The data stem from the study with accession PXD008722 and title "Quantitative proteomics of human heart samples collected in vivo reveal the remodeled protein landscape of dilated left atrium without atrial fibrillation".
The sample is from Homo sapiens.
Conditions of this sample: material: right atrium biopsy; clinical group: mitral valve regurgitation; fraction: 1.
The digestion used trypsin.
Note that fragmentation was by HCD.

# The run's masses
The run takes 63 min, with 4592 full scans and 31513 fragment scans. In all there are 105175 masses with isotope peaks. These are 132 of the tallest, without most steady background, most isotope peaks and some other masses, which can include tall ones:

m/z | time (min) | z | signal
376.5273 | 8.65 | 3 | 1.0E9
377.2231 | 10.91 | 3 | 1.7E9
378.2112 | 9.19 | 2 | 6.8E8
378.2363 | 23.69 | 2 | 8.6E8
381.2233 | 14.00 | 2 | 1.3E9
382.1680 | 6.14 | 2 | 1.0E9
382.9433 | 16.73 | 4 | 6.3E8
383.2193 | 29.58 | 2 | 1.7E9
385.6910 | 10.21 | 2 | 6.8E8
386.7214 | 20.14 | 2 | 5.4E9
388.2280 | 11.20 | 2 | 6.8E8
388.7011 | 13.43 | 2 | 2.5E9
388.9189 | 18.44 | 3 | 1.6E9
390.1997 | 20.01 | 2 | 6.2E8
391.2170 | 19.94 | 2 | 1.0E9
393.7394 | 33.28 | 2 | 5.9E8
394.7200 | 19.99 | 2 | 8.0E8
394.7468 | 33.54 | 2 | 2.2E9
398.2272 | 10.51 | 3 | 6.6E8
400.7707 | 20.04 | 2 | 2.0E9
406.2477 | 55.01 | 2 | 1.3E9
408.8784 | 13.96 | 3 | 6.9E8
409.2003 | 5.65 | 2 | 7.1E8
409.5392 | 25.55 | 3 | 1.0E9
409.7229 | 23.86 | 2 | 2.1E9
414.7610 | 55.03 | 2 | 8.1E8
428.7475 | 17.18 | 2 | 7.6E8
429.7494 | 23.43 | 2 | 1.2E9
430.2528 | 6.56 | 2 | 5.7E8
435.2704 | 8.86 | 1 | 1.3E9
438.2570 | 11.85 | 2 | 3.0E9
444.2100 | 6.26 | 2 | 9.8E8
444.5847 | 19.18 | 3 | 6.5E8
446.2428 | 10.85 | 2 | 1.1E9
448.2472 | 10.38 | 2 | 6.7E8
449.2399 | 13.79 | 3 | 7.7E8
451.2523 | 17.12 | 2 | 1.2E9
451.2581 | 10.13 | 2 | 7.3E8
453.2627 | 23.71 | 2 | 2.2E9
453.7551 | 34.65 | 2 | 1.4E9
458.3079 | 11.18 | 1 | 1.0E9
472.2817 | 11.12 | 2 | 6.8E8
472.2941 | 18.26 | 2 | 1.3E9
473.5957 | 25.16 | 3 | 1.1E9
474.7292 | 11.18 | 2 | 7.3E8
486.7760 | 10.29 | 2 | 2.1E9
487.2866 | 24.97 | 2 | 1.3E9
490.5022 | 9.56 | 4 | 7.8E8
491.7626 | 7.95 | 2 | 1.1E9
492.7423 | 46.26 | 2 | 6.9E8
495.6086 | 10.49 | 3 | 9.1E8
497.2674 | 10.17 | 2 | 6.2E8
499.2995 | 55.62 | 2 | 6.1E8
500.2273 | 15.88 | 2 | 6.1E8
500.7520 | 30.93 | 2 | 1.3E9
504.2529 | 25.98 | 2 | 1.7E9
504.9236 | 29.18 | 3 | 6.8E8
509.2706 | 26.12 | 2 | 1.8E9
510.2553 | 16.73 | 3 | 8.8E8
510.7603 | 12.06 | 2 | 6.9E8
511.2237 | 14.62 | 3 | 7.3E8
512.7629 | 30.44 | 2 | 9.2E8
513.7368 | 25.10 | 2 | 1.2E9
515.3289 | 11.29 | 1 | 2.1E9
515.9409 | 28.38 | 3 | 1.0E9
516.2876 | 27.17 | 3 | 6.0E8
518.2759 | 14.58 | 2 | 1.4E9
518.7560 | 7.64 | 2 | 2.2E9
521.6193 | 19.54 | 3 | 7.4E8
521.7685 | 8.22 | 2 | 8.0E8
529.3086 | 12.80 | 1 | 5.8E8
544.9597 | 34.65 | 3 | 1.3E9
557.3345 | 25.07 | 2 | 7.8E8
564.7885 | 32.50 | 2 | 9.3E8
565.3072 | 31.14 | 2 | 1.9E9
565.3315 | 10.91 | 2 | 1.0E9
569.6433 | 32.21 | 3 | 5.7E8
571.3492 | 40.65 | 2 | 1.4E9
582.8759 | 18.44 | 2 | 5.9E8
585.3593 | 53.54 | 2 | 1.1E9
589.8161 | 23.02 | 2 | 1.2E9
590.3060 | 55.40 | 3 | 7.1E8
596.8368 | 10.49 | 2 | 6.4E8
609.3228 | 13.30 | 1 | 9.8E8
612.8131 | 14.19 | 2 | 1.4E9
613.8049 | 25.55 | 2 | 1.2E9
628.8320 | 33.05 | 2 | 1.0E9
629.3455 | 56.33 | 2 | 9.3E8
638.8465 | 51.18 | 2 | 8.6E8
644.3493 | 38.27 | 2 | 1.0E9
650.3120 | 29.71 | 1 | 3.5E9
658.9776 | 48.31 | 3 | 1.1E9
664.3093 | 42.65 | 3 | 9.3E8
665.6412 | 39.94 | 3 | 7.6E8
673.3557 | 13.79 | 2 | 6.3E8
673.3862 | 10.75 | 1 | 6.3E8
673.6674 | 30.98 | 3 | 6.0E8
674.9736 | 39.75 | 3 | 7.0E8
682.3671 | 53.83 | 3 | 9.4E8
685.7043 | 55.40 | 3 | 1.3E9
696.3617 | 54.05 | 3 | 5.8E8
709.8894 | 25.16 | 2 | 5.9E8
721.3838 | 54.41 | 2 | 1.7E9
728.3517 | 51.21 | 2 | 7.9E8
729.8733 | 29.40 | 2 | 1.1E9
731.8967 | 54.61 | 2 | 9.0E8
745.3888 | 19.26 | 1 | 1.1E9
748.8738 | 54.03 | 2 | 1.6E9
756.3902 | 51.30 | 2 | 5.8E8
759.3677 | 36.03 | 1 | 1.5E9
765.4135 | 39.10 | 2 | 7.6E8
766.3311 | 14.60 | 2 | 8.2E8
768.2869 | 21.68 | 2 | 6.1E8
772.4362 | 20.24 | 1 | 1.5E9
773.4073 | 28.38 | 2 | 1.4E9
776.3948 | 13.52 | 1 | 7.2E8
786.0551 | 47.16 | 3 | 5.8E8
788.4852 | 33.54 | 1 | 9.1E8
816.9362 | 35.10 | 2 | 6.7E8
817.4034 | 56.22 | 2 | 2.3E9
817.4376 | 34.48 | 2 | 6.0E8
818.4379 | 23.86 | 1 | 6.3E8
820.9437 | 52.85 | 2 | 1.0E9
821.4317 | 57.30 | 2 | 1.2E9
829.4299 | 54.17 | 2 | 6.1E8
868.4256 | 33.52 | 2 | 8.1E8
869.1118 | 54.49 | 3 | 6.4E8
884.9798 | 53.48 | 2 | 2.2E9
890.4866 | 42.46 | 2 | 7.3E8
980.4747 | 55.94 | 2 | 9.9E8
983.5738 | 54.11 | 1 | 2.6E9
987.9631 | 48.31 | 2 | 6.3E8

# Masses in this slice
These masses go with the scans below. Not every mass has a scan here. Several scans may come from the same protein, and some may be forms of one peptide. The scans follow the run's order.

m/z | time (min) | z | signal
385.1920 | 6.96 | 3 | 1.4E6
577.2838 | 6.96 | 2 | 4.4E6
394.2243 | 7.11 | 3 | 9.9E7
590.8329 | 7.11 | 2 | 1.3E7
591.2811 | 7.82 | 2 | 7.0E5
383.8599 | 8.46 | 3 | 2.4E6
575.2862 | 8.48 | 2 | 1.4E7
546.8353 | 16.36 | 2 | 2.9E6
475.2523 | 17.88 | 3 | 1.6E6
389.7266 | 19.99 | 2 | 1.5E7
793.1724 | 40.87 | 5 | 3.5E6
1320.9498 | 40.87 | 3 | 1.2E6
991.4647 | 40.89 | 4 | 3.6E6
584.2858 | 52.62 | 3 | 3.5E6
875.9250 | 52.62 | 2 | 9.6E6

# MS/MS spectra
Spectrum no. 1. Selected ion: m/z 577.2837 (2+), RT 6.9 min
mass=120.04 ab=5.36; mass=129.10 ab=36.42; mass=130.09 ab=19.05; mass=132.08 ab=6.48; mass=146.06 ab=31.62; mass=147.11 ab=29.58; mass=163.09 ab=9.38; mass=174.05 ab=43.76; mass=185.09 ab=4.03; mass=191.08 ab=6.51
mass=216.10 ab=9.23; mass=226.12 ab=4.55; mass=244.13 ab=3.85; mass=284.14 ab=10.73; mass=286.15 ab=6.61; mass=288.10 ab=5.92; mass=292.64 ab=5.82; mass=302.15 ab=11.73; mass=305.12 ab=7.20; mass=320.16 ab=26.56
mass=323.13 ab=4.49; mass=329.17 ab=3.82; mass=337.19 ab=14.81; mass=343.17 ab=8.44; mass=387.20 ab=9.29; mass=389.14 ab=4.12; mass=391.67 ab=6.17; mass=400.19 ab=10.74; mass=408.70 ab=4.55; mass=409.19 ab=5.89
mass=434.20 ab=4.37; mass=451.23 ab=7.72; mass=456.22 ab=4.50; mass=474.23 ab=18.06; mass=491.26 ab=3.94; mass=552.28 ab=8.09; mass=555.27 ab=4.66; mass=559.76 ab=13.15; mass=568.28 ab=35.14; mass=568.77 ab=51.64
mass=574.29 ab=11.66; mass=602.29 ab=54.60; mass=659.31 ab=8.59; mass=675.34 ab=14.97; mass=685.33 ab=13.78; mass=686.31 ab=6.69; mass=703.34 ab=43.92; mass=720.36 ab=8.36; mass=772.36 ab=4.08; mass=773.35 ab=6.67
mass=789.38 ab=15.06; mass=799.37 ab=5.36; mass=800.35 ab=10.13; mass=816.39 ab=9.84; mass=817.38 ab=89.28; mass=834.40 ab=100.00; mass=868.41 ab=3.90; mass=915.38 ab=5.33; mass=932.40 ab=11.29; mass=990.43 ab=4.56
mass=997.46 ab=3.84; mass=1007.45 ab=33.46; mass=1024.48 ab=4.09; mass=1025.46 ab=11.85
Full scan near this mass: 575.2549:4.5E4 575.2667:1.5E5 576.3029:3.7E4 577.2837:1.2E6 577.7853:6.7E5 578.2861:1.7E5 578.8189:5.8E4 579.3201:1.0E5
Possible peptides:
- RETSQTNW(kyn)K | strong, 90%
From: Titin (TTN, Q8WZ42)
Assigned peaks:
mass=120.04 ab=5.36 label=?; mass=129.10 ab=36.42 label=y1-H2O; mass=130.09 ab=19.05 label=y1-NH3; mass=132.08 ab=6.48 label=?; mass=146.06 ab=31.62 label=?; mass=147.11 ab=29.58 label=y1; mass=163.09 ab=9.38 label=?; mass=174.05 ab=43.76 label=?; mass=185.09 ab=4.03 label=?; mass=191.08 ab=6.51 label=?
mass=216.10 ab=9.23 label=internal-SQ; mass=226.12 ab=4.55 label=?; mass=244.13 ab=3.85 label=?; mass=284.14 ab=10.73 label=?; mass=286.15 ab=6.61 label=b2; mass=288.10 ab=5.92 label=?; mass=292.64 ab=5.82 label=b5-H2O 2+; mass=302.15 ab=11.73 label=?; mass=305.12 ab=7.20 label=internal-NW(kyn); mass=320.16 ab=26.56 label=y2-NH3
mass=323.13 ab=4.49 label=?; mass=329.17 ab=3.82 label=?; mass=337.19 ab=14.81 label=y2; mass=343.17 ab=8.44 label=b6-H2O 2+; mass=387.20 ab=9.29 label=b3; mass=389.14 ab=4.12 label=?; mass=391.67 ab=6.17 label=?; mass=400.19 ab=10.74 label=b7-H2O 2+; mass=408.70 ab=4.55 label=?; mass=409.19 ab=5.89 label=b7 2+
mass=434.20 ab=4.37 label=y3-NH3; mass=451.23 ab=7.72 label=y3; mass=456.22 ab=4.50 label=b4-H2O; mass=474.23 ab=18.06 label=b4; mass=491.26 ab=3.94 label=?; mass=552.28 ab=8.09 label=y4; mass=555.27 ab=4.66 label=?; mass=559.76 ab=13.15 label=?; mass=568.28 ab=35.14 label=prec-H2O 2+; mass=568.77 ab=51.64 label=prec-NH3 2+
mass=574.29 ab=11.66 label=a5; mass=602.29 ab=54.60 label=b5; mass=659.31 ab=8.59 label=?; mass=675.34 ab=14.97 label=a6; mass=685.33 ab=13.78 label=b6-H2O; mass=686.31 ab=6.69 label=b6-NH3; mass=703.34 ab=43.92 label=b6; mass=720.36 ab=8.36 label=?; mass=772.36 ab=4.08 label=?; mass=773.35 ab=6.67 label=?
mass=789.38 ab=15.06 label=a7; mass=799.37 ab=5.36 label=b7-H2O; mass=800.35 ab=10.13 label=b7-NH3; mass=816.39 ab=9.84 label=?; mass=817.38 ab=89.28 label=b7; mass=834.40 ab=100.00 label=?; mass=868.41 ab=3.90 label=y7; mass=915.38 ab=5.33 label=?; mass=932.40 ab=11.29 label=?; mass=990.43 ab=4.56 label=b8-NH3
mass=997.46 ab=3.84 label=y8; mass=1007.45 ab=33.46 label=b8; mass=1024.48 ab=4.09 label=?; mass=1025.46 ab=11.85 label=?

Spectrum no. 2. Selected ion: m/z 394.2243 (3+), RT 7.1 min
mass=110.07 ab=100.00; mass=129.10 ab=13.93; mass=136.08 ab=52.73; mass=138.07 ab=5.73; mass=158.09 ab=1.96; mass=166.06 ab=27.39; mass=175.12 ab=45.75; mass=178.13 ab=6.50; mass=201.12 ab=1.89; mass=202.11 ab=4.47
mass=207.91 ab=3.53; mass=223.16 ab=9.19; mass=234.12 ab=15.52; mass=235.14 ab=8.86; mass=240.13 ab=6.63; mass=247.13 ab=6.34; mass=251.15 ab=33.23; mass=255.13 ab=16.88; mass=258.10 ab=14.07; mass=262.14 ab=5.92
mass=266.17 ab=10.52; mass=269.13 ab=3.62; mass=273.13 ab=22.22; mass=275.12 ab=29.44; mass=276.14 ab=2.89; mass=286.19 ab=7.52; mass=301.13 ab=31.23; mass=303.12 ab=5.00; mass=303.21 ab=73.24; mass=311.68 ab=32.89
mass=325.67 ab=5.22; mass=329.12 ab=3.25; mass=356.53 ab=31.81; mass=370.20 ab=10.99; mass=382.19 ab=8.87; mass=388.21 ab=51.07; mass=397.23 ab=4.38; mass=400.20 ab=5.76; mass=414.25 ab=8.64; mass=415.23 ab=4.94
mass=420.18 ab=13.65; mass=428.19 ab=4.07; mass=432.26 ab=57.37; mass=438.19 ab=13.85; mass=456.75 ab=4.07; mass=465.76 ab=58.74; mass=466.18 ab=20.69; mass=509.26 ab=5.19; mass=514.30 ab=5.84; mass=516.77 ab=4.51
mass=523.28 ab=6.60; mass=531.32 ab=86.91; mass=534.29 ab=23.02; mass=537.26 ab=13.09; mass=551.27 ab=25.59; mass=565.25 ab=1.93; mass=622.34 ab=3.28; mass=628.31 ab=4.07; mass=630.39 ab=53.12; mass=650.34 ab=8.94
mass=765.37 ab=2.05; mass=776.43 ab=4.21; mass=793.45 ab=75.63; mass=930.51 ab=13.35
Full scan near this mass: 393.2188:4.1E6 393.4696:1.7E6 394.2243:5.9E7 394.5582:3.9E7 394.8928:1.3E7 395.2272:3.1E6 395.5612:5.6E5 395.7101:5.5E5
Possible peptides:
- IHHYVVEKR | very strong, 99%
From: Titin (TTN, Q8WZ42)
Assigned peaks:
mass=110.07 ab=100.00 label=imm H; mass=129.10 ab=13.93 label=?; mass=136.08 ab=52.73 label=imm Y; mass=138.07 ab=5.73 label=?; mass=158.09 ab=1.96 label=y1-NH3; mass=166.06 ab=27.39 label=?; mass=175.12 ab=45.75 label=y1; mass=178.13 ab=6.50 label=?; mass=201.12 ab=1.89 label=?; mass=202.11 ab=4.47 label=?
mass=207.91 ab=3.53 label=?; mass=223.16 ab=9.19 label=a2; mass=234.12 ab=15.52 label=?; mass=235.14 ab=8.86 label=?; mass=240.13 ab=6.63 label=?; mass=247.13 ab=6.34 label=internal-HH-CO; mass=251.15 ab=33.23 label=b2; mass=255.13 ab=16.88 label=?; mass=258.10 ab=14.07 label=?; mass=262.14 ab=5.92 label=?
mass=266.17 ab=10.52 label=y4 2+; mass=269.13 ab=3.62 label=?; mass=273.13 ab=22.22 label=internal-HY-CO; mass=275.12 ab=29.44 label=internal-HH; mass=276.14 ab=2.89 label=b4 2+; mass=286.19 ab=7.52 label=y2-NH3; mass=301.13 ab=31.23 label=internal-HY; mass=303.12 ab=5.00 label=?; mass=303.21 ab=73.24 label=y2; mass=311.68 ab=32.89 label=?
mass=325.67 ab=5.22 label=b5 2+; mass=329.12 ab=3.25 label=?; mass=356.53 ab=31.81 label=y8 3+; mass=370.20 ab=10.99 label=b3-H2O; mass=382.19 ab=8.87 label=?; mass=388.21 ab=51.07 label=b3; mass=397.23 ab=4.38 label=y6 2+; mass=400.20 ab=5.76 label=internal-HYV; mass=414.25 ab=8.64 label=y3-H2O; mass=415.23 ab=4.94 label=y3-NH3
mass=420.18 ab=13.65 label=?; mass=428.19 ab=4.07 label=?; mass=432.26 ab=57.37 label=y3; mass=438.19 ab=13.85 label=internal-HHY; mass=456.75 ab=4.07 label=y7-H2O 2+; mass=465.76 ab=58.74 label=y7 2+; mass=466.18 ab=20.69 label=?; mass=509.26 ab=5.19 label=?; mass=514.30 ab=5.84 label=y4-NH3; mass=516.77 ab=4.51 label=?
mass=523.28 ab=6.60 label=a4; mass=531.32 ab=86.91 label=y4; mass=534.29 ab=23.02 label=y8 2+; mass=537.26 ab=13.09 label=internal-HHYV; mass=551.27 ab=25.59 label=b4; mass=565.25 ab=1.93 label=?; mass=622.34 ab=3.28 label=a5; mass=628.31 ab=4.07 label=?; mass=630.39 ab=53.12 label=y5; mass=650.34 ab=8.94 label=b5
mass=765.37 ab=2.05 label=?; mass=776.43 ab=4.21 label=y6-NH3; mass=793.45 ab=75.63 label=y6; mass=930.51 ab=13.35 label=y7

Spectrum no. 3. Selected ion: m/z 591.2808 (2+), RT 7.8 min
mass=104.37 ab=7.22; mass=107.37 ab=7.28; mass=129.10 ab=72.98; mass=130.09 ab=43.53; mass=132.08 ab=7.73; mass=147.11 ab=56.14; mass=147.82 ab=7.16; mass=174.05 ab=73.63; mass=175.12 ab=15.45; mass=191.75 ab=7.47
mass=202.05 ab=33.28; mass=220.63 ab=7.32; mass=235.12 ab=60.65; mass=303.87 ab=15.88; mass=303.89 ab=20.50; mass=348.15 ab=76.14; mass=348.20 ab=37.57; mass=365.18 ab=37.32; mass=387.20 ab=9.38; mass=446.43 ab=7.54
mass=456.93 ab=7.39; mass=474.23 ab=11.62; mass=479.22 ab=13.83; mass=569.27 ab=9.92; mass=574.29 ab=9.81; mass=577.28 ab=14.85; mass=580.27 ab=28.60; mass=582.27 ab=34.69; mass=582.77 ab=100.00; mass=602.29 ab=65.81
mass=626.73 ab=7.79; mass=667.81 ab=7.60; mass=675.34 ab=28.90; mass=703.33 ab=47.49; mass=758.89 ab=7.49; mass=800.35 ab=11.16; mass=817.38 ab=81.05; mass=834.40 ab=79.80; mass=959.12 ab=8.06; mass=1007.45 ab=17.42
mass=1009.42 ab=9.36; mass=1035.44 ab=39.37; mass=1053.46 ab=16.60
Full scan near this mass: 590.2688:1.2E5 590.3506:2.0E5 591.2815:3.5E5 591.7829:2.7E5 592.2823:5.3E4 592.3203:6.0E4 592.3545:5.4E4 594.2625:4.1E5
Against scan 1, this peptide measures about 27.99 Da heavier. Recurring here: that scan's b3, b4, b5, b6, b7 and y1. Shifted by that mass: that scan's b8 to 1035.44, y2 to 365.18, y3 to 479.22, y4 to 580.27.
Possible peptides:
- RETSQTNW(diox)K | strong, 90%
From: Titin (TTN, Q8WZ42)
Assigned peaks:
mass=104.37 ab=7.22 label=?; mass=107.37 ab=7.28 label=?; mass=129.10 ab=72.98 label=y1-H2O; mass=130.09 ab=43.53 label=y1-NH3; mass=132.08 ab=7.73 label=?; mass=147.11 ab=56.14 label=y1; mass=147.82 ab=7.16 label=?; mass=174.05 ab=73.63 label=?; mass=175.12 ab=15.45 label=?; mass=191.75 ab=7.47 label=?
mass=202.05 ab=33.28 label=?; mass=220.63 ab=7.32 label=?; mass=235.12 ab=60.65 label=?; mass=303.87 ab=15.88 label=?; mass=303.89 ab=20.50 label=?; mass=348.15 ab=76.14 label=y2-NH3; mass=348.20 ab=37.57 label=?; mass=365.18 ab=37.32 label=y2; mass=387.20 ab=9.38 label=b3; mass=446.43 ab=7.54 label=?
mass=456.93 ab=7.39 label=?; mass=474.23 ab=11.62 label=b4; mass=479.22 ab=13.83 label=y3; mass=569.27 ab=9.92 label=?; mass=574.29 ab=9.81 label=a5; mass=577.28 ab=14.85 label=?; mass=580.27 ab=28.60 label=y4; mass=582.27 ab=34.69 label=prec-H2O 2+; mass=582.77 ab=100.00 label=prec-NH3 2+; mass=602.29 ab=65.81 label=b5
mass=626.73 ab=7.79 label=?; mass=667.81 ab=7.60 label=?; mass=675.34 ab=28.90 label=a6; mass=703.33 ab=47.49 label=b6; mass=758.89 ab=7.49 label=?; mass=800.35 ab=11.16 label=b7-NH3; mass=817.38 ab=81.05 label=b7; mass=834.40 ab=79.80 label=?; mass=959.12 ab=8.06 label=?; mass=1007.45 ab=17.42 label=a8
mass=1009.42 ab=9.36 label=?; mass=1035.44 ab=39.37 label=b8; mass=1053.46 ab=16.60 label=?

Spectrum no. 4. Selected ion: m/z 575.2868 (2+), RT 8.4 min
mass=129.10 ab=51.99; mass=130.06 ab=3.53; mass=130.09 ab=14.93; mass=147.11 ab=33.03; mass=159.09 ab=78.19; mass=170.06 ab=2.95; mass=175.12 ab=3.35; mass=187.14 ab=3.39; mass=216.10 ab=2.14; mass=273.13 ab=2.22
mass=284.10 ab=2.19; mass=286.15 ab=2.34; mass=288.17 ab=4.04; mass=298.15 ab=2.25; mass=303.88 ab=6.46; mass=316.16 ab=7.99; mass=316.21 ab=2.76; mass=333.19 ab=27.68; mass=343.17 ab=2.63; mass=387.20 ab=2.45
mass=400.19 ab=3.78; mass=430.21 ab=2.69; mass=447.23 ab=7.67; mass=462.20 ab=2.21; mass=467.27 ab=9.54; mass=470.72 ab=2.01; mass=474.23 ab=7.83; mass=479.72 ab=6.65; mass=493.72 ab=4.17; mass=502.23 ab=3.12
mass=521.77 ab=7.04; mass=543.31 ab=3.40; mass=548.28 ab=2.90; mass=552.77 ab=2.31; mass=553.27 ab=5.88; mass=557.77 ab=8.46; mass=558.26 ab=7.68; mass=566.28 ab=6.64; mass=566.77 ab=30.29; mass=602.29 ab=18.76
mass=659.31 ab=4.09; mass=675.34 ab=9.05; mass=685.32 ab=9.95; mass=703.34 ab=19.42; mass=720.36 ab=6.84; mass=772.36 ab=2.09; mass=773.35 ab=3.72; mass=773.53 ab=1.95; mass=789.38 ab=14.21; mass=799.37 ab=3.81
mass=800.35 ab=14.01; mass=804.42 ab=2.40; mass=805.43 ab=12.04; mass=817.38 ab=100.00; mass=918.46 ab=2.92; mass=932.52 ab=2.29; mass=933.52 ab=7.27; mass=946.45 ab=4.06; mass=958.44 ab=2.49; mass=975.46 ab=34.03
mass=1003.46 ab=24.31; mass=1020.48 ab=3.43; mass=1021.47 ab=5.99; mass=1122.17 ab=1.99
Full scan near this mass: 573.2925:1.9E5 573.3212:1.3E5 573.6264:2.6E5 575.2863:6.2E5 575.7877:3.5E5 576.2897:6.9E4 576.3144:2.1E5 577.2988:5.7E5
Against scan 1, the neutral mass is about 3.99 Da lighter. Shared peaks include that scan's b2, b3, b4, b5, b6, b7 and y1. Shifted by that mass: scan 1's b8 to 1003.46, y2 to 333.19, y3 to 447.23, y4 to 548.28.
Possible peptides:
- RETSQTNWK | very strong, 99%
From: Titin (TTN, Q8WZ42)
Assigned peaks:
mass=129.10 ab=51.99 label=y1-H2O; mass=130.06 ab=3.53 label=?; mass=130.09 ab=14.93 label=y1-NH3; mass=147.11 ab=33.03 label=y1; mass=159.09 ab=78.19 label=imm W; mass=170.06 ab=2.95 label=?; mass=175.12 ab=3.35 label=?; mass=187.14 ab=3.39 label=?; mass=216.10 ab=2.14 label=internal-SQ; mass=273.13 ab=2.22 label=?
mass=284.10 ab=2.19 label=?; mass=286.15 ab=2.34 label=b2; mass=288.17 ab=4.04 label=?; mass=298.15 ab=2.25 label=?; mass=303.88 ab=6.46 label=?; mass=316.16 ab=7.99 label=y2-NH3; mass=316.21 ab=2.76 label=?; mass=333.19 ab=27.68 label=y2; mass=343.17 ab=2.63 label=b6-H2O 2+; mass=387.20 ab=2.45 label=b3
mass=400.19 ab=3.78 label=b7-H2O 2+; mass=430.21 ab=2.69 label=y3-NH3; mass=447.23 ab=7.67 label=y3; mass=462.20 ab=2.21 label=?; mass=467.27 ab=9.54 label=?; mass=470.72 ab=2.01 label=?; mass=474.23 ab=7.83 label=b4; mass=479.72 ab=6.65 label=?; mass=493.72 ab=4.17 label=b8-NH3 2+; mass=502.23 ab=3.12 label=b8 2+
mass=521.77 ab=7.04 label=?; mass=543.31 ab=3.40 label=?; mass=548.28 ab=2.90 label=y4; mass=552.77 ab=2.31 label=?; mass=553.27 ab=5.88 label=?; mass=557.77 ab=8.46 label=?; mass=558.26 ab=7.68 label=?; mass=566.28 ab=6.64 label=prec-H2O 2+; mass=566.77 ab=30.29 label=prec-NH3 2+; mass=602.29 ab=18.76 label=b5
mass=659.31 ab=4.09 label=y5-NH3; mass=675.34 ab=9.05 label=a6; mass=685.32 ab=9.95 label=b6-H2O; mass=703.34 ab=19.42 label=b6; mass=720.36 ab=6.84 label=?; mass=772.36 ab=2.09 label=?; mass=773.35 ab=3.72 label=?; mass=773.53 ab=1.95 label=?; mass=789.38 ab=14.21 label=a7; mass=799.37 ab=3.81 label=b7-H2O
mass=800.35 ab=14.01 label=b7-NH3; mass=804.42 ab=2.40 label=?; mass=805.43 ab=12.04 label=?; mass=817.38 ab=100.00 label=b7; mass=918.46 ab=2.92 label=?; mass=932.52 ab=2.29 label=?; mass=933.52 ab=7.27 label=?; mass=946.45 ab=4.06 label=?; mass=958.44 ab=2.49 label=?; mass=975.46 ab=34.03 label=a8
mass=1003.46 ab=24.31 label=b8; mass=1020.48 ab=3.43 label=?; mass=1021.47 ab=5.99 label=?; mass=1122.17 ab=1.99 label=?

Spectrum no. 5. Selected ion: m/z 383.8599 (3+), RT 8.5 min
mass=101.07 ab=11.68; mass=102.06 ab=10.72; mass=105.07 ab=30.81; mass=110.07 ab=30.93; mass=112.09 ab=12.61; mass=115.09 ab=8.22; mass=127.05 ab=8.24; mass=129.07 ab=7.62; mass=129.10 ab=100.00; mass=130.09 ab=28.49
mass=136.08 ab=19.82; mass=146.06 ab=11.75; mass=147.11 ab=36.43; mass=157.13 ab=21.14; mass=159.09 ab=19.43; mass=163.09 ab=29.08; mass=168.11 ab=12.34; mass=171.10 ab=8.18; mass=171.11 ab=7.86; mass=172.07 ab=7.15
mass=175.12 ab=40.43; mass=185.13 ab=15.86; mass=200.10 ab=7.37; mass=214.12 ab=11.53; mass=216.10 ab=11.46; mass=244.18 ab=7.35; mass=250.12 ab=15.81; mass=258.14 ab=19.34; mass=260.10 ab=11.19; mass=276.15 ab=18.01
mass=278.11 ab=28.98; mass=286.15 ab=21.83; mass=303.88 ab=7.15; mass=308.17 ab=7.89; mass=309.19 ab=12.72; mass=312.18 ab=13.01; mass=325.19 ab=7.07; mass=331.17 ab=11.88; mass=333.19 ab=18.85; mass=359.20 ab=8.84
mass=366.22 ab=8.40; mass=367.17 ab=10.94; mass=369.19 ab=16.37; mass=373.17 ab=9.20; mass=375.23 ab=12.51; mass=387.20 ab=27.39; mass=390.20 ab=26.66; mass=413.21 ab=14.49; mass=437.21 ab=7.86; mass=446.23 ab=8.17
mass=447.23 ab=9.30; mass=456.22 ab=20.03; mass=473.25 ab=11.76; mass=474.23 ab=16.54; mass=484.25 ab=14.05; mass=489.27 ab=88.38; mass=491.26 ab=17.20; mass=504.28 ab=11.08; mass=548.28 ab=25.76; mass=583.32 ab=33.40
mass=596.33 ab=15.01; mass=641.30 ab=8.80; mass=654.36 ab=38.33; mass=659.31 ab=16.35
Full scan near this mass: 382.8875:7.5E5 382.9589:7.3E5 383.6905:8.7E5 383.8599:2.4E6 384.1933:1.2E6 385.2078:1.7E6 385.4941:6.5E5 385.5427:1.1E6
Same neutral mass as scan 4, at another charge and at about the same time. Shared peaks include that scan's b2, b3, b4, y1, y2, y3 and y4.
Possible peptides:
- RETSQTNWK | very strong, 99%
From: Titin (TTN, Q8WZ42)
Assigned peaks:
mass=101.07 ab=11.68 label=imm Q; mass=102.06 ab=10.72 label=imm E; mass=105.07 ab=30.81 label=?; mass=110.07 ab=30.93 label=?; mass=112.09 ab=12.61 label=imm R-NH3; mass=115.09 ab=8.22 label=?; mass=127.05 ab=8.24 label=?; mass=129.07 ab=7.62 label=?; mass=129.10 ab=100.00 label=y1-H2O; mass=130.09 ab=28.49 label=y1-NH3
mass=136.08 ab=19.82 label=?; mass=146.06 ab=11.75 label=?; mass=147.11 ab=36.43 label=y1; mass=157.13 ab=21.14 label=?; mass=159.09 ab=19.43 label=imm W; mass=163.09 ab=29.08 label=?; mass=168.11 ab=12.34 label=?; mass=171.10 ab=8.18 label=?; mass=171.11 ab=7.86 label=?; mass=172.07 ab=7.15 label=?
mass=175.12 ab=40.43 label=?; mass=185.13 ab=15.86 label=?; mass=200.10 ab=7.37 label=?; mass=214.12 ab=11.53 label=?; mass=216.10 ab=11.46 label=?; mass=244.18 ab=7.35 label=?; mass=250.12 ab=15.81 label=?; mass=258.14 ab=19.34 label=?; mass=260.10 ab=11.19 label=?; mass=276.15 ab=18.01 label=?
mass=278.11 ab=28.98 label=?; mass=286.15 ab=21.83 label=b2; mass=303.88 ab=7.15 label=?; mass=308.17 ab=7.89 label=?; mass=309.19 ab=12.72 label=?; mass=312.18 ab=13.01 label=?; mass=325.19 ab=7.07 label=?; mass=331.17 ab=11.88 label=?; mass=333.19 ab=18.85 label=y2; mass=359.20 ab=8.84 label=a3
mass=366.22 ab=8.40 label=?; mass=367.17 ab=10.94 label=?; mass=369.19 ab=16.37 label=b3-H2O; mass=373.17 ab=9.20 label=?; mass=375.23 ab=12.51 label=?; mass=387.20 ab=27.39 label=b3; mass=390.20 ab=26.66 label=?; mass=413.21 ab=14.49 label=?; mass=437.21 ab=7.86 label=?; mass=446.23 ab=8.17 label=a4
mass=447.23 ab=9.30 label=y3; mass=456.22 ab=20.03 label=b4-H2O; mass=473.25 ab=11.76 label=?; mass=474.23 ab=16.54 label=b4; mass=484.25 ab=14.05 label=?; mass=489.27 ab=88.38 label=?; mass=491.26 ab=17.20 label=?; mass=504.28 ab=11.08 label=?; mass=548.28 ab=25.76 label=y4; mass=583.32 ab=33.40 label=?
mass=596.33 ab=15.01 label=?; mass=641.30 ab=8.80 label=?; mass=654.36 ab=38.33 label=?; mass=659.31 ab=16.35 label=y5-NH3

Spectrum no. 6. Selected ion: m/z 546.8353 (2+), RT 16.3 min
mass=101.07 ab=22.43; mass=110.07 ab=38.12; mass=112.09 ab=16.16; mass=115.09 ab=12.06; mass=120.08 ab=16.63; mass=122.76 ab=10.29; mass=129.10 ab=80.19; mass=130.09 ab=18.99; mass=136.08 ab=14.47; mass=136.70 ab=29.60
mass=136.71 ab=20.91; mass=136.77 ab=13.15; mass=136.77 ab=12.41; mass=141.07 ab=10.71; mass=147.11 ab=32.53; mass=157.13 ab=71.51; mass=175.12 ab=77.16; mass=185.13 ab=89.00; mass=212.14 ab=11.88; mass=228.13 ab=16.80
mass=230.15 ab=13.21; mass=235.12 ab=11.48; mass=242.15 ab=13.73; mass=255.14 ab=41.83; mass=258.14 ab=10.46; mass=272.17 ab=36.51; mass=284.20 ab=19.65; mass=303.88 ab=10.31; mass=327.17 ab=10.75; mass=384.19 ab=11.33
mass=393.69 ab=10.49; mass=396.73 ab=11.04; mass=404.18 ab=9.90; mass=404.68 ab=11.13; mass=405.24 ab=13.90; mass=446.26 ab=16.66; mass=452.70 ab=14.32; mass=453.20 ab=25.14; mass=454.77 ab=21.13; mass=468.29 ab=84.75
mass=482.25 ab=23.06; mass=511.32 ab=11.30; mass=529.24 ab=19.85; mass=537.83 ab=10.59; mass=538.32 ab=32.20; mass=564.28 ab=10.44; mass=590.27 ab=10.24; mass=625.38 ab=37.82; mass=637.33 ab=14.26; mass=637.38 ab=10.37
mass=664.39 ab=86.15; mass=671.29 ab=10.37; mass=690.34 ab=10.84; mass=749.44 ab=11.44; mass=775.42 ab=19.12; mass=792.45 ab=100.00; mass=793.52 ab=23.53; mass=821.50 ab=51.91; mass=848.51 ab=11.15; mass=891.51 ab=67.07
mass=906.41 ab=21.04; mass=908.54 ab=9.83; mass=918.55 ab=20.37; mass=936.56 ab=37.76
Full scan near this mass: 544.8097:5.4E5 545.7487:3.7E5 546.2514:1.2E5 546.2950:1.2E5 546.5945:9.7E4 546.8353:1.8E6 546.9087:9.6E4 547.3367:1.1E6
Possible peptides:
- ALVQGRPVPR | very strong, 99%
From: Titin (TTN, Q8WZ42)
Assigned peaks:
mass=101.07 ab=22.43 label=imm Q; mass=110.07 ab=38.12 label=?; mass=112.09 ab=16.16 label=imm R-NH3; mass=115.09 ab=12.06 label=?; mass=120.08 ab=16.63 label=?; mass=122.76 ab=10.29 label=?; mass=129.10 ab=80.19 label=?; mass=130.09 ab=18.99 label=?; mass=136.08 ab=14.47 label=?; mass=136.70 ab=29.60 label=?
mass=136.71 ab=20.91 label=?; mass=136.77 ab=13.15 label=?; mass=136.77 ab=12.41 label=?; mass=141.07 ab=10.71 label=?; mass=147.11 ab=32.53 label=?; mass=157.13 ab=71.51 label=a2; mass=175.12 ab=77.16 label=y1; mass=185.13 ab=89.00 label=b2; mass=212.14 ab=11.88 label=?; mass=228.13 ab=16.80 label=internal-VQ
mass=230.15 ab=13.21 label=?; mass=235.12 ab=11.48 label=?; mass=242.15 ab=13.73 label=?; mass=255.14 ab=41.83 label=y2-NH3; mass=258.14 ab=10.46 label=?; mass=272.17 ab=36.51 label=y2; mass=284.20 ab=19.65 label=b3; mass=303.88 ab=10.31 label=?; mass=327.17 ab=10.75 label=?; mass=384.19 ab=11.33 label=?
mass=393.69 ab=10.49 label=?; mass=396.73 ab=11.04 label=y7-NH3 2+; mass=404.18 ab=9.90 label=?; mass=404.68 ab=11.13 label=?; mass=405.24 ab=13.90 label=y7 2+; mass=446.26 ab=16.66 label=y8-NH3 2+; mass=452.70 ab=14.32 label=?; mass=453.20 ab=25.14 label=?; mass=454.77 ab=21.13 label=y8 2+; mass=468.29 ab=84.75 label=y4
mass=482.25 ab=23.06 label=?; mass=511.32 ab=11.30 label=y9 2+; mass=529.24 ab=19.85 label=?; mass=537.83 ab=10.59 label=prec-H2O 2+; mass=538.32 ab=32.20 label=prec-NH3 2+; mass=564.28 ab=10.44 label=?; mass=590.27 ab=10.24 label=?; mass=625.38 ab=37.82 label=b6; mass=637.33 ab=14.26 label=?; mass=637.38 ab=10.37 label=?
mass=664.39 ab=86.15 label=y6-NH3; mass=671.29 ab=10.37 label=?; mass=690.34 ab=10.84 label=?; mass=749.44 ab=11.44 label=?; mass=775.42 ab=19.12 label=?; mass=792.45 ab=100.00 label=y7-NH3; mass=793.52 ab=23.53 label=?; mass=821.50 ab=51.91 label=b8; mass=848.51 ab=11.15 label=?; mass=891.51 ab=67.07 label=y8-NH3
mass=906.41 ab=21.04 label=?; mass=908.54 ab=9.83 label=y8; mass=918.55 ab=20.37 label=b9; mass=936.56 ab=37.76 label=?

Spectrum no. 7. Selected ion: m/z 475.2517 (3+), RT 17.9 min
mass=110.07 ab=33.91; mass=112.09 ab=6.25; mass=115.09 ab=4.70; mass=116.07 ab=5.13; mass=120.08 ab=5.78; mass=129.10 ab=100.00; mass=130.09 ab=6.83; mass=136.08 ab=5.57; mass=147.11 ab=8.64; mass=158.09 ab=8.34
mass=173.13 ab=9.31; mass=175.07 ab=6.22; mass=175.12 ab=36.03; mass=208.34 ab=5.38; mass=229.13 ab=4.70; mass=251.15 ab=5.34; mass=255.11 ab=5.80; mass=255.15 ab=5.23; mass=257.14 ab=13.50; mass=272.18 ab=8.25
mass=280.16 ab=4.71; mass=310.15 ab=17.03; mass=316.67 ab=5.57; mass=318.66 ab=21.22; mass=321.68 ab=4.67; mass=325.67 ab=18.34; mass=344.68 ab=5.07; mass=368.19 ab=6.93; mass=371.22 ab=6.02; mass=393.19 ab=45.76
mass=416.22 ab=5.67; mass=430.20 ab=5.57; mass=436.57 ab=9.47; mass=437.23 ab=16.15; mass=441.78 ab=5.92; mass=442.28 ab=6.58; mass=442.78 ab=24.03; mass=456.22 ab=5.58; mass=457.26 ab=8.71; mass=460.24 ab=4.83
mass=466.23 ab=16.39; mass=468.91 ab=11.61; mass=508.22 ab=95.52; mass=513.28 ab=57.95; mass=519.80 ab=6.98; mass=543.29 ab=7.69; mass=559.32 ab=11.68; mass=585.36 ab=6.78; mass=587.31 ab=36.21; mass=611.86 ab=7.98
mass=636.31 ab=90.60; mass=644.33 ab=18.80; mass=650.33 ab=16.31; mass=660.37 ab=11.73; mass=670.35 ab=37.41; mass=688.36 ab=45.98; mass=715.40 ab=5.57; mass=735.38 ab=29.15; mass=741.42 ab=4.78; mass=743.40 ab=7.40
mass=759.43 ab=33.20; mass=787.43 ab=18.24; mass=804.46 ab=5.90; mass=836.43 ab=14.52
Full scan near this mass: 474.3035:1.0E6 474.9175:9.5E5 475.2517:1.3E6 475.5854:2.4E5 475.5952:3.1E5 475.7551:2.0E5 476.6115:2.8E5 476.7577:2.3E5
Possible peptides:
- DRTTLTVKDSMR via the M+1 peak | very strong, 99%
From: Titin (TTN, Q8WZ42)
Assigned peaks:
mass=110.07 ab=33.91 label=?; mass=112.09 ab=6.25 label=imm R-NH3; mass=115.09 ab=4.70 label=?; mass=116.07 ab=5.13 label=?; mass=120.08 ab=5.78 label=?; mass=129.10 ab=100.00 label=?; mass=130.09 ab=6.83 label=?; mass=136.08 ab=5.57 label=?; mass=147.11 ab=8.64 label=?; mass=158.09 ab=8.34 label=y1-NH3
mass=173.13 ab=9.31 label=?; mass=175.07 ab=6.22 label=?; mass=175.12 ab=36.03 label=y1; mass=208.34 ab=5.38 label=?; mass=229.13 ab=4.70 label=?; mass=251.15 ab=5.34 label=?; mass=255.11 ab=5.80 label=b2-NH3; mass=255.15 ab=5.23 label=?; mass=257.14 ab=13.50 label=?; mass=272.18 ab=8.25 label=?
mass=280.16 ab=4.71 label=?; mass=310.15 ab=17.03 label=y5-NH3 2+; mass=316.67 ab=5.57 label=?; mass=318.66 ab=21.22 label=y5 2+; mass=321.68 ab=4.67 label=?; mass=325.67 ab=18.34 label=?; mass=344.68 ab=5.07 label=b6 2+; mass=368.19 ab=6.93 label=y6 2+; mass=371.22 ab=6.02 label=?; mass=393.19 ab=45.76 label=y3
mass=416.22 ab=5.67 label=?; mass=430.20 ab=5.57 label=?; mass=436.57 ab=9.47 label=y11 3+; mass=437.23 ab=16.15 label=?; mass=441.78 ab=5.92 label=?; mass=442.28 ab=6.58 label=?; mass=442.78 ab=24.03 label=?; mass=456.22 ab=5.58 label=b4-H2O; mass=457.26 ab=8.71 label=?; mass=460.24 ab=4.83 label=?
mass=466.23 ab=16.39 label=?; mass=468.91 ab=11.61 label=prec-H2O 3+; mass=508.22 ab=95.52 label=y4; mass=513.28 ab=57.95 label=?; mass=519.80 ab=6.98 label=?; mass=543.29 ab=7.69 label=?; mass=559.32 ab=11.68 label=a5; mass=585.36 ab=6.78 label=?; mass=587.31 ab=36.21 label=b5; mass=611.86 ab=7.98 label=?
mass=636.31 ab=90.60 label=y5; mass=644.33 ab=18.80 label=?; mass=650.33 ab=16.31 label=?; mass=660.37 ab=11.73 label=a6; mass=670.35 ab=37.41 label=b6-H2O; mass=688.36 ab=45.98 label=b6; mass=715.40 ab=5.57 label=?; mass=735.38 ab=29.15 label=y6; mass=741.42 ab=4.78 label=?; mass=743.40 ab=7.40 label=?
mass=759.43 ab=33.20 label=a7; mass=787.43 ab=18.24 label=b7; mass=804.46 ab=5.90 label=?; mass=836.43 ab=14.52 label=y7

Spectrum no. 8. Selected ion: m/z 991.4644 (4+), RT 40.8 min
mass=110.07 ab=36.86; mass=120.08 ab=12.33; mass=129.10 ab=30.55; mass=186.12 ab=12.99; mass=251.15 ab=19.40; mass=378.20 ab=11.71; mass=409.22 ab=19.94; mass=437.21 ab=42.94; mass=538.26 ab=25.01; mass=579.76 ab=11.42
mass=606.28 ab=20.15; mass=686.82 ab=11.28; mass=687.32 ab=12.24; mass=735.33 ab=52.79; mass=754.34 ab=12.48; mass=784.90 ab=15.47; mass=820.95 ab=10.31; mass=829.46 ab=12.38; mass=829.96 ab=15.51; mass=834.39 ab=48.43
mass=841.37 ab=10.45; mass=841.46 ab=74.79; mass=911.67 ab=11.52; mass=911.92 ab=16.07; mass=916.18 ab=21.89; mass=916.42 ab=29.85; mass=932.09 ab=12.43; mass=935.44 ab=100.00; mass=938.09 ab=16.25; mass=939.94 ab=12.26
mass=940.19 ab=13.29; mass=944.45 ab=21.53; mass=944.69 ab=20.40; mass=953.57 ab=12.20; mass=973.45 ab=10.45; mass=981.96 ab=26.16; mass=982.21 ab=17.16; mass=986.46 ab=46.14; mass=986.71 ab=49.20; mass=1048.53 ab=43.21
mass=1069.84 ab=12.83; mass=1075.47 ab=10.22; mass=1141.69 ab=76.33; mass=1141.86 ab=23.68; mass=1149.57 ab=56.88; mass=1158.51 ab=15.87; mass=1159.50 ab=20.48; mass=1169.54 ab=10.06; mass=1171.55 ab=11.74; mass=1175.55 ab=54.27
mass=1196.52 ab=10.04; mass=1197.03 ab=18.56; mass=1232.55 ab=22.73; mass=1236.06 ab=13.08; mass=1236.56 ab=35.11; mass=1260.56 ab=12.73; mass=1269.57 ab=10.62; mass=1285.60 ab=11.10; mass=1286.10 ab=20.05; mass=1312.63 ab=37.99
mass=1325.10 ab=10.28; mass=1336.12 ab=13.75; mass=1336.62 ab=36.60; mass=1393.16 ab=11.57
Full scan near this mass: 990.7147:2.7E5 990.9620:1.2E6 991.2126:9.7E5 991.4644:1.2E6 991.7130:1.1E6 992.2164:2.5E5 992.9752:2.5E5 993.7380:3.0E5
Possible peptides:
- ADIHTTDSFSTLTVENC(cam)NRNDAGKYTLTVENNSGSK via the M+3 peak | very strong, 98%
From: Titin (TTN, Q8WZ42)
Assigned peaks:
mass=110.07 ab=36.86 label=imm H; mass=120.08 ab=12.33 label=imm F; mass=129.10 ab=30.55 label=y1-H2O; mass=186.12 ab=12.99 label=internal-GK; mass=251.15 ab=19.40 label=internal-IH; mass=378.20 ab=11.71 label=y4; mass=409.22 ab=19.94 label=a4; mass=437.21 ab=42.94 label=b4; mass=538.26 ab=25.01 label=b5; mass=579.76 ab=11.42 label=b11-H2O 2+
mass=606.28 ab=20.15 label=y6; mass=686.82 ab=11.28 label=b13-H2O 2+; mass=687.32 ab=12.24 label=b13-H2O 2+ isotope; mass=735.33 ab=52.79 label=y7; mass=754.34 ab=12.48 label=b7; mass=784.90 ab=15.47 label=y15 2+; mass=820.95 ab=10.31 label=?; mass=829.46 ab=12.38 label=?; mass=829.96 ab=15.51 label=?; mass=834.39 ab=48.43 label=y8
mass=841.37 ab=10.45 label=b8; mass=841.46 ab=74.79 label=?; mass=911.67 ab=11.52 label=?; mass=911.92 ab=16.07 label=?; mass=916.18 ab=21.89 label=?; mass=916.42 ab=29.85 label=?; mass=932.09 ab=12.43 label=?; mass=935.44 ab=100.00 label=y9; mass=938.09 ab=16.25 label=?; mass=939.94 ab=12.26 label=?
mass=940.19 ab=13.29 label=?; mass=944.45 ab=21.53 label=?; mass=944.69 ab=20.40 label=?; mass=953.57 ab=12.20 label=?; mass=973.45 ab=10.45 label=?; mass=981.96 ab=26.16 label=?; mass=982.21 ab=17.16 label=?; mass=986.46 ab=46.14 label=prec-NH3 4+; mass=986.71 ab=49.20 label=prec-NH3 4+ isotope; mass=1048.53 ab=43.21 label=y10
mass=1069.84 ab=12.83 label=?; mass=1075.47 ab=10.22 label=b10; mass=1141.69 ab=76.33 label=?; mass=1141.86 ab=23.68 label=?; mass=1149.57 ab=56.88 label=y11; mass=1158.51 ab=15.87 label=b11-H2O; mass=1159.50 ab=20.48 label=?; mass=1169.54 ab=10.06 label=?; mass=1171.55 ab=11.74 label=y21 2+; mass=1175.55 ab=54.27 label=?
mass=1196.52 ab=10.04 label=b21 2+; mass=1197.03 ab=18.56 label=b21 2+ isotope; mass=1232.55 ab=22.73 label=?; mass=1236.06 ab=13.08 label=y22 2+; mass=1236.56 ab=35.11 label=y22 2+ isotope; mass=1260.56 ab=12.73 label=b23 2+; mass=1269.57 ab=10.62 label=?; mass=1285.60 ab=11.10 label=y23 2+; mass=1286.10 ab=20.05 label=y23 2+ isotope; mass=1312.63 ab=37.99 label=y12
mass=1325.10 ab=10.28 label=?; mass=1336.12 ab=13.75 label=y24 2+; mass=1336.62 ab=36.60 label=y24 2+ isotope; mass=1393.16 ab=11.57 label=?

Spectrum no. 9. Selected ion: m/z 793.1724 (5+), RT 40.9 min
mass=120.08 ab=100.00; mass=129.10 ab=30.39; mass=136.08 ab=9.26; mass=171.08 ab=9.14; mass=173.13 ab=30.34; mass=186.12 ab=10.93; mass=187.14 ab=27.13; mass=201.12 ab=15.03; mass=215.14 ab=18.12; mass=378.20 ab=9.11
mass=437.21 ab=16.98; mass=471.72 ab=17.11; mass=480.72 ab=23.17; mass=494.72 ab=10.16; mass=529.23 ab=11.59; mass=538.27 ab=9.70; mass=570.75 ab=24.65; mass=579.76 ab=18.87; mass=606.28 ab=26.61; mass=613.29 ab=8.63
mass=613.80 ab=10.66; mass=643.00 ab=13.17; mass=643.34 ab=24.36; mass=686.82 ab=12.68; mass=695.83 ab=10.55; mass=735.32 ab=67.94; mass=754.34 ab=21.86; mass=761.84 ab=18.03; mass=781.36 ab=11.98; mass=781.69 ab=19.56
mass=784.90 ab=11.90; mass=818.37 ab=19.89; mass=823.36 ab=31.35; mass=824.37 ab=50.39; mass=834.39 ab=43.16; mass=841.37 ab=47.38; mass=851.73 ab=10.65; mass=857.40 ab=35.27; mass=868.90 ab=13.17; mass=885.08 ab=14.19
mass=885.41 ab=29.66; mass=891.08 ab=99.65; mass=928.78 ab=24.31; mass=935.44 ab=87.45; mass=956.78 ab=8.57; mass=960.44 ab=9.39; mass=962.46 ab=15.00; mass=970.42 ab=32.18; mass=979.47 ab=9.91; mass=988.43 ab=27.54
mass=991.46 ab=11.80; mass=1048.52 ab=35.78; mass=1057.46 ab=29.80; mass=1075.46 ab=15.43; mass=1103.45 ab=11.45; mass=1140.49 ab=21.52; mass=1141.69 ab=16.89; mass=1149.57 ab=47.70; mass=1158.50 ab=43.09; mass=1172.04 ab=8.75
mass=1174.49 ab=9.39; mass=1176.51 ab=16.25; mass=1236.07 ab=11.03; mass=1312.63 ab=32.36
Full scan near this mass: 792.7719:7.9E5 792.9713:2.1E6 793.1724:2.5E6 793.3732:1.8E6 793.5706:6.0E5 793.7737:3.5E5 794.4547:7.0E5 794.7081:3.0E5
Possible peptides:
- ADIHTTDSFSTLTVENC(cam)NRNDAGKYTLTVENNSGSK via the M+2 peak | strong, 90%
From: Titin (TTN, Q8WZ42)
Assigned peaks:
mass=120.08 ab=100.00 label=imm F; mass=129.10 ab=30.39 label=y1-H2O; mass=136.08 ab=9.26 label=imm Y; mass=171.08 ab=9.14 label=?; mass=173.13 ab=30.34 label=internal-TV-CO; mass=186.12 ab=10.93 label=internal-GK; mass=187.14 ab=27.13 label=internal-TL-CO; mass=201.12 ab=15.03 label=internal-TV; mass=215.14 ab=18.12 label=internal-TL; mass=378.20 ab=9.11 label=y4
mass=437.21 ab=16.98 label=b4; mass=471.72 ab=17.11 label=?; mass=480.72 ab=23.17 label=?; mass=494.72 ab=10.16 label=b9 2+; mass=529.23 ab=11.59 label=b10-H2O 2+; mass=538.27 ab=9.70 label=?; mass=570.75 ab=24.65 label=?; mass=579.76 ab=18.87 label=b11-H2O 2+; mass=606.28 ab=26.61 label=y6; mass=613.29 ab=8.63 label=?
mass=613.80 ab=10.66 label=?; mass=643.00 ab=13.17 label=?; mass=643.34 ab=24.36 label=?; mass=686.82 ab=12.68 label=b13-H2O 2+; mass=695.83 ab=10.55 label=b13 2+; mass=735.32 ab=67.94 label=y7; mass=754.34 ab=21.86 label=b7; mass=761.84 ab=18.03 label=?; mass=781.36 ab=11.98 label=y21 3+; mass=781.69 ab=19.56 label=y21 3+ isotope
mass=784.90 ab=11.90 label=y15 2+; mass=818.37 ab=19.89 label=?; mass=823.36 ab=31.35 label=b8-H2O; mass=824.37 ab=50.39 label=y22 3+; mass=834.39 ab=43.16 label=y8; mass=841.37 ab=47.38 label=b8; mass=851.73 ab=10.65 label=?; mass=857.40 ab=35.27 label=y23 3+; mass=868.90 ab=13.17 label=?; mass=885.08 ab=14.19 label=?
mass=885.41 ab=29.66 label=?; mass=891.08 ab=99.65 label=y24 3+; mass=928.78 ab=24.31 label=y25 3+; mass=935.44 ab=87.45 label=y9; mass=956.78 ab=8.57 label=?; mass=960.44 ab=9.39 label=a9; mass=962.46 ab=15.00 label=y26 3+; mass=970.42 ab=32.18 label=b9-H2O; mass=979.47 ab=9.91 label=?; mass=988.43 ab=27.54 label=b9
mass=991.46 ab=11.80 label=y27 3+; mass=1048.52 ab=35.78 label=y10; mass=1057.46 ab=29.80 label=b10-H2O; mass=1075.46 ab=15.43 label=b10; mass=1103.45 ab=11.45 label=?; mass=1140.49 ab=21.52 label=?; mass=1141.69 ab=16.89 label=?; mass=1149.57 ab=47.70 label=y11; mass=1158.50 ab=43.09 label=b11-H2O; mass=1172.04 ab=8.75 label=?
mass=1174.49 ab=9.39 label=?; mass=1176.51 ab=16.25 label=b11; mass=1236.07 ab=11.03 label=y22 2+; mass=1312.63 ab=32.36 label=y12

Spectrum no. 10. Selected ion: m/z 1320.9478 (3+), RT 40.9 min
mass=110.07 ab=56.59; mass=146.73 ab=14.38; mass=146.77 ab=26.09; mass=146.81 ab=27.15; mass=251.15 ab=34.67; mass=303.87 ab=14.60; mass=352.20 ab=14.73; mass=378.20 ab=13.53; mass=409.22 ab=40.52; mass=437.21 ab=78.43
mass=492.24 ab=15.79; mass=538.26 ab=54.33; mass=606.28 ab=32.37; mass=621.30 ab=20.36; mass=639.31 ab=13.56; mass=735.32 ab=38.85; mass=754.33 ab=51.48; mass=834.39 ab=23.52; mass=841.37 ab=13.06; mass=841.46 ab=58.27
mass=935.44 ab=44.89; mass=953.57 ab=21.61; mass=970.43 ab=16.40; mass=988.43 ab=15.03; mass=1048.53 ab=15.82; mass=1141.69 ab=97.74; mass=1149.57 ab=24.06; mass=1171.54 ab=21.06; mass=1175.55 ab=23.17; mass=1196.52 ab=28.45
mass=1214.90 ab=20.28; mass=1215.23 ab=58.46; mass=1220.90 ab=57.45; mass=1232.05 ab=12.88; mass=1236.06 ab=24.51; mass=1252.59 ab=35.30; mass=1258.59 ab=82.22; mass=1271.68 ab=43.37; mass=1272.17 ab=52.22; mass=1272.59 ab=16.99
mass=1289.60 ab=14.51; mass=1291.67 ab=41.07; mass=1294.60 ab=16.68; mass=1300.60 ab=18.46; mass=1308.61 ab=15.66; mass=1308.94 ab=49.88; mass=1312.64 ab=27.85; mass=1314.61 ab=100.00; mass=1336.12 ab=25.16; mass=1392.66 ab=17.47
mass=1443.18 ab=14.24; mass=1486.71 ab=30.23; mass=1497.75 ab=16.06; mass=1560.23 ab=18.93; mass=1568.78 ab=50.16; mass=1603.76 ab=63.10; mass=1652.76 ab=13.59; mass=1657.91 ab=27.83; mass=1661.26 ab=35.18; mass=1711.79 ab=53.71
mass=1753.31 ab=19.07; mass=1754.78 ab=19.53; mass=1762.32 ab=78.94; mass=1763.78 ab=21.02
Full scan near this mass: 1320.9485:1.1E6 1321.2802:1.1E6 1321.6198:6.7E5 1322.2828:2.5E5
Possible peptides:
- ADIHTTDSFSTLTVENC(cam)NRNDAGKYTLTVENNSGSK via the M+1 peak | very strong, 99%
From: Titin (TTN, Q8WZ42)
Assigned peaks:
mass=110.07 ab=56.59 label=imm H; mass=146.73 ab=14.38 label=?; mass=146.77 ab=26.09 label=?; mass=146.81 ab=27.15 label=?; mass=251.15 ab=34.67 label=internal-IH; mass=303.87 ab=14.60 label=?; mass=352.20 ab=14.73 label=internal-IHT; mass=378.20 ab=13.53 label=y4; mass=409.22 ab=40.52 label=a4; mass=437.21 ab=78.43 label=b4
mass=492.24 ab=15.79 label=y5; mass=538.26 ab=54.33 label=b5; mass=606.28 ab=32.37 label=y6; mass=621.30 ab=20.36 label=b6-H2O; mass=639.31 ab=13.56 label=b6; mass=735.32 ab=38.85 label=y7; mass=754.33 ab=51.48 label=b7; mass=834.39 ab=23.52 label=y8; mass=841.37 ab=13.06 label=b8; mass=841.46 ab=58.27 label=?
mass=935.44 ab=44.89 label=y9; mass=953.57 ab=21.61 label=?; mass=970.43 ab=16.40 label=b9-H2O; mass=988.43 ab=15.03 label=b9; mass=1048.53 ab=15.82 label=y10; mass=1141.69 ab=97.74 label=?; mass=1149.57 ab=24.06 label=y11; mass=1171.54 ab=21.06 label=y21 2+; mass=1175.55 ab=23.17 label=?; mass=1196.52 ab=28.45 label=b21 2+
mass=1214.90 ab=20.28 label=?; mass=1215.23 ab=58.46 label=?; mass=1220.90 ab=57.45 label=y33 3+; mass=1232.05 ab=12.88 label=b22 2+; mass=1236.06 ab=24.51 label=y22 2+; mass=1252.59 ab=35.30 label=?; mass=1258.59 ab=82.22 label=y34 3+; mass=1271.68 ab=43.37 label=?; mass=1272.17 ab=52.22 label=?; mass=1272.59 ab=16.99 label=?
mass=1289.60 ab=14.51 label=b12; mass=1291.67 ab=41.07 label=?; mass=1294.60 ab=16.68 label=?; mass=1300.60 ab=18.46 label=?; mass=1308.61 ab=15.66 label=?; mass=1308.94 ab=49.88 label=?; mass=1312.64 ab=27.85 label=y12; mass=1314.61 ab=100.00 label=prec-H2O 3+; mass=1336.12 ab=25.16 label=y24 2+; mass=1392.66 ab=17.47 label=y25 2+
mass=1443.18 ab=14.24 label=y26 2+; mass=1486.71 ab=30.23 label=y27 2+; mass=1497.75 ab=16.06 label=y14; mass=1560.23 ab=18.93 label=y28 2+; mass=1568.78 ab=50.16 label=y15; mass=1603.76 ab=63.10 label=y29 2+; mass=1652.76 ab=13.59 label=y30-NH3 2+; mass=1657.91 ab=27.83 label=?; mass=1661.26 ab=35.18 label=y30 2+; mass=1711.79 ab=53.71 label=y31 2+
mass=1753.31 ab=19.07 label=y32-H2O 2+; mass=1754.78 ab=19.53 label=?; mass=1762.32 ab=78.94 label=y32 2+; mass=1763.78 ab=21.02 label=?

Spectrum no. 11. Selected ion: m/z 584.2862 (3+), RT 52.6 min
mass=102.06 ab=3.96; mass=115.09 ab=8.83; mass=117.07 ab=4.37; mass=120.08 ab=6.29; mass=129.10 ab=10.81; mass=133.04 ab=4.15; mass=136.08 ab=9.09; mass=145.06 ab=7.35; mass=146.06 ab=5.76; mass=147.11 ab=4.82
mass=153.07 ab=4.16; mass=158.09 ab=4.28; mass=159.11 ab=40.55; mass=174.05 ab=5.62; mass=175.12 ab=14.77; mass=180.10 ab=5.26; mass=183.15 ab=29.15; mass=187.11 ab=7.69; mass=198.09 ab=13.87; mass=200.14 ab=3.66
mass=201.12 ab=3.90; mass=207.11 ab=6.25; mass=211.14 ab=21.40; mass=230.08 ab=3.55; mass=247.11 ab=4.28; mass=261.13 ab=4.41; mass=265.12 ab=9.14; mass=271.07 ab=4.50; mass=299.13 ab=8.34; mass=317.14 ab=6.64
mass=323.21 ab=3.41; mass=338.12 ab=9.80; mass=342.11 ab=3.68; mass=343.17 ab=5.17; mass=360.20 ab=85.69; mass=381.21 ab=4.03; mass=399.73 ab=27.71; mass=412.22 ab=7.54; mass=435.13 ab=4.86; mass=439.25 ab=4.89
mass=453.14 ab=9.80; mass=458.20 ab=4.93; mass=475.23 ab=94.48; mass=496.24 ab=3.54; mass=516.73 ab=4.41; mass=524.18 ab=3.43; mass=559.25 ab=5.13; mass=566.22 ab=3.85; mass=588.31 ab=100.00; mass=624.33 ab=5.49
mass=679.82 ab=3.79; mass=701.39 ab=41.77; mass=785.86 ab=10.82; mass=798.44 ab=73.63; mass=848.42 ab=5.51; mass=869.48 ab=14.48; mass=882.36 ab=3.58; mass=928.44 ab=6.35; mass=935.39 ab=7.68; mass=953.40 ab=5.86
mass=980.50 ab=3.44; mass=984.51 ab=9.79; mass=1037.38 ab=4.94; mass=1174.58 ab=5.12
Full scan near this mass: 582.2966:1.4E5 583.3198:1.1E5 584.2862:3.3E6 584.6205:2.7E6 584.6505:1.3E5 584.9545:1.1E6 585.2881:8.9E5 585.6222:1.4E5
Possible peptides:
- GSATLM(ox)W(kyn)DAPLLDGGAR | strong, 90%
From: Titin (TTN, Q8WZ42)
Assigned peaks:
mass=102.06 ab=3.96 label=?; mass=115.09 ab=8.83 label=?; mass=117.07 ab=4.37 label=a2; mass=120.08 ab=6.29 label=?; mass=129.10 ab=10.81 label=?; mass=133.04 ab=4.15 label=?; mass=136.08 ab=9.09 label=?; mass=145.06 ab=7.35 label=b2; mass=146.06 ab=5.76 label=?; mass=147.11 ab=4.82 label=?
mass=153.07 ab=4.16 label=?; mass=158.09 ab=4.28 label=y1-NH3; mass=159.11 ab=40.55 label=?; mass=174.05 ab=5.62 label=?; mass=175.12 ab=14.77 label=y1; mass=180.10 ab=5.26 label=?; mass=183.15 ab=29.15 label=internal-PL-CO; mass=187.11 ab=7.69 label=?; mass=198.09 ab=13.87 label=b3-H2O; mass=200.14 ab=3.66 label=?
mass=201.12 ab=3.90 label=?; mass=207.11 ab=6.25 label=?; mass=211.14 ab=21.40 label=internal-PL; mass=230.08 ab=3.55 label=internal-DGG; mass=247.11 ab=4.28 label=?; mass=261.13 ab=4.41 label=internal-LM(ox); mass=265.12 ab=9.14 label=?; mass=271.07 ab=4.50 label=?; mass=299.13 ab=8.34 label=b4-H2O; mass=317.14 ab=6.64 label=b4
mass=323.21 ab=3.41 label=?; mass=338.12 ab=9.80 label=internal-M(ox)W(kyn); mass=342.11 ab=3.68 label=?; mass=343.17 ab=5.17 label=y4-NH3; mass=360.20 ab=85.69 label=y4; mass=381.21 ab=4.03 label=?; mass=399.73 ab=27.71 label=y8 2+; mass=412.22 ab=7.54 label=b5-H2O; mass=435.13 ab=4.86 label=?; mass=439.25 ab=4.89 label=internal-PLLD
mass=453.14 ab=9.80 label=internal-M(ox)W(kyn)D; mass=458.20 ab=4.93 label=y5-NH3; mass=475.23 ab=94.48 label=y5; mass=496.24 ab=3.54 label=?; mass=516.73 ab=4.41 label=?; mass=524.18 ab=3.43 label=internal-M(ox)W(kyn)DA; mass=559.25 ab=5.13 label=b6-H2O; mass=566.22 ab=3.85 label=internal-LM(ox)W(kyn)D; mass=588.31 ab=100.00 label=y6; mass=624.33 ab=5.49 label=?
mass=679.82 ab=3.79 label=?; mass=701.39 ab=41.77 label=y7; mass=785.86 ab=10.82 label=?; mass=798.44 ab=73.63 label=y8; mass=848.42 ab=5.51 label=?; mass=869.48 ab=14.48 label=y9; mass=882.36 ab=3.58 label=b8; mass=928.44 ab=6.35 label=?; mass=935.39 ab=7.68 label=b9-H2O; mass=953.40 ab=5.86 label=b9
mass=980.50 ab=3.44 label=?; mass=984.51 ab=9.79 label=y10; mass=1037.38 ab=4.94 label=?; mass=1174.58 ab=5.12 label=y11

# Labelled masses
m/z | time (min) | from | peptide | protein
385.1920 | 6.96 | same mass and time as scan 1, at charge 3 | RETSQTNW(kyn)K | TTN
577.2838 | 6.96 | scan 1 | RETSQTNW(kyn)K | TTN
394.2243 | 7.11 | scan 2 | IHHYVVEKR | TTN
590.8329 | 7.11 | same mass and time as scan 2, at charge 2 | IHHYVVEKR | TTN
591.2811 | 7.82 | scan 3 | RETSQTNW(diox)K | TTN
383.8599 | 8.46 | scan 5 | RETSQTNWK | TTN
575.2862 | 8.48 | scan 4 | RETSQTNWK | TTN
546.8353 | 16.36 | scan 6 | ALVQGRPVPR | TTN
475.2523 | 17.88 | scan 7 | DRTTLTVKDSMR via the M+1 peak | TTN
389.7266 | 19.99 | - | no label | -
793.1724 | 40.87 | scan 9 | ADIHTTDSFSTLTVENC(cam)NRNDAGKYTLTVENNSGSK via the M+2 peak | TTN
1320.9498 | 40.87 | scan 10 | ADIHTTDSFSTLTVENC(cam)NRNDAGKYTLTVENNSGSK via the M+1 peak | TTN
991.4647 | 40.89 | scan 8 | ADIHTTDSFSTLTVENC(cam)NRNDAGKYTLTVENNSGSK via the M+3 peak | TTN
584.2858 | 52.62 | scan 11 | GSATLM(ox)W(kyn)DAPLLDGGAR | TTN
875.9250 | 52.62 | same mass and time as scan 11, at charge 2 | GSATLM(ox)W(kyn)DAPLLDGGAR | TTN

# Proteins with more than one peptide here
- Scans 1, 2, 3, 4, 5, 6, 7, 8, 9, 10 and 11: 6 peptides of Titin (TTN, Q8WZ42). These scans cover residues 28624-28632, 28907-28916, 29329-29364, 29390-29415 and 29628-29639 of its 34350 residues.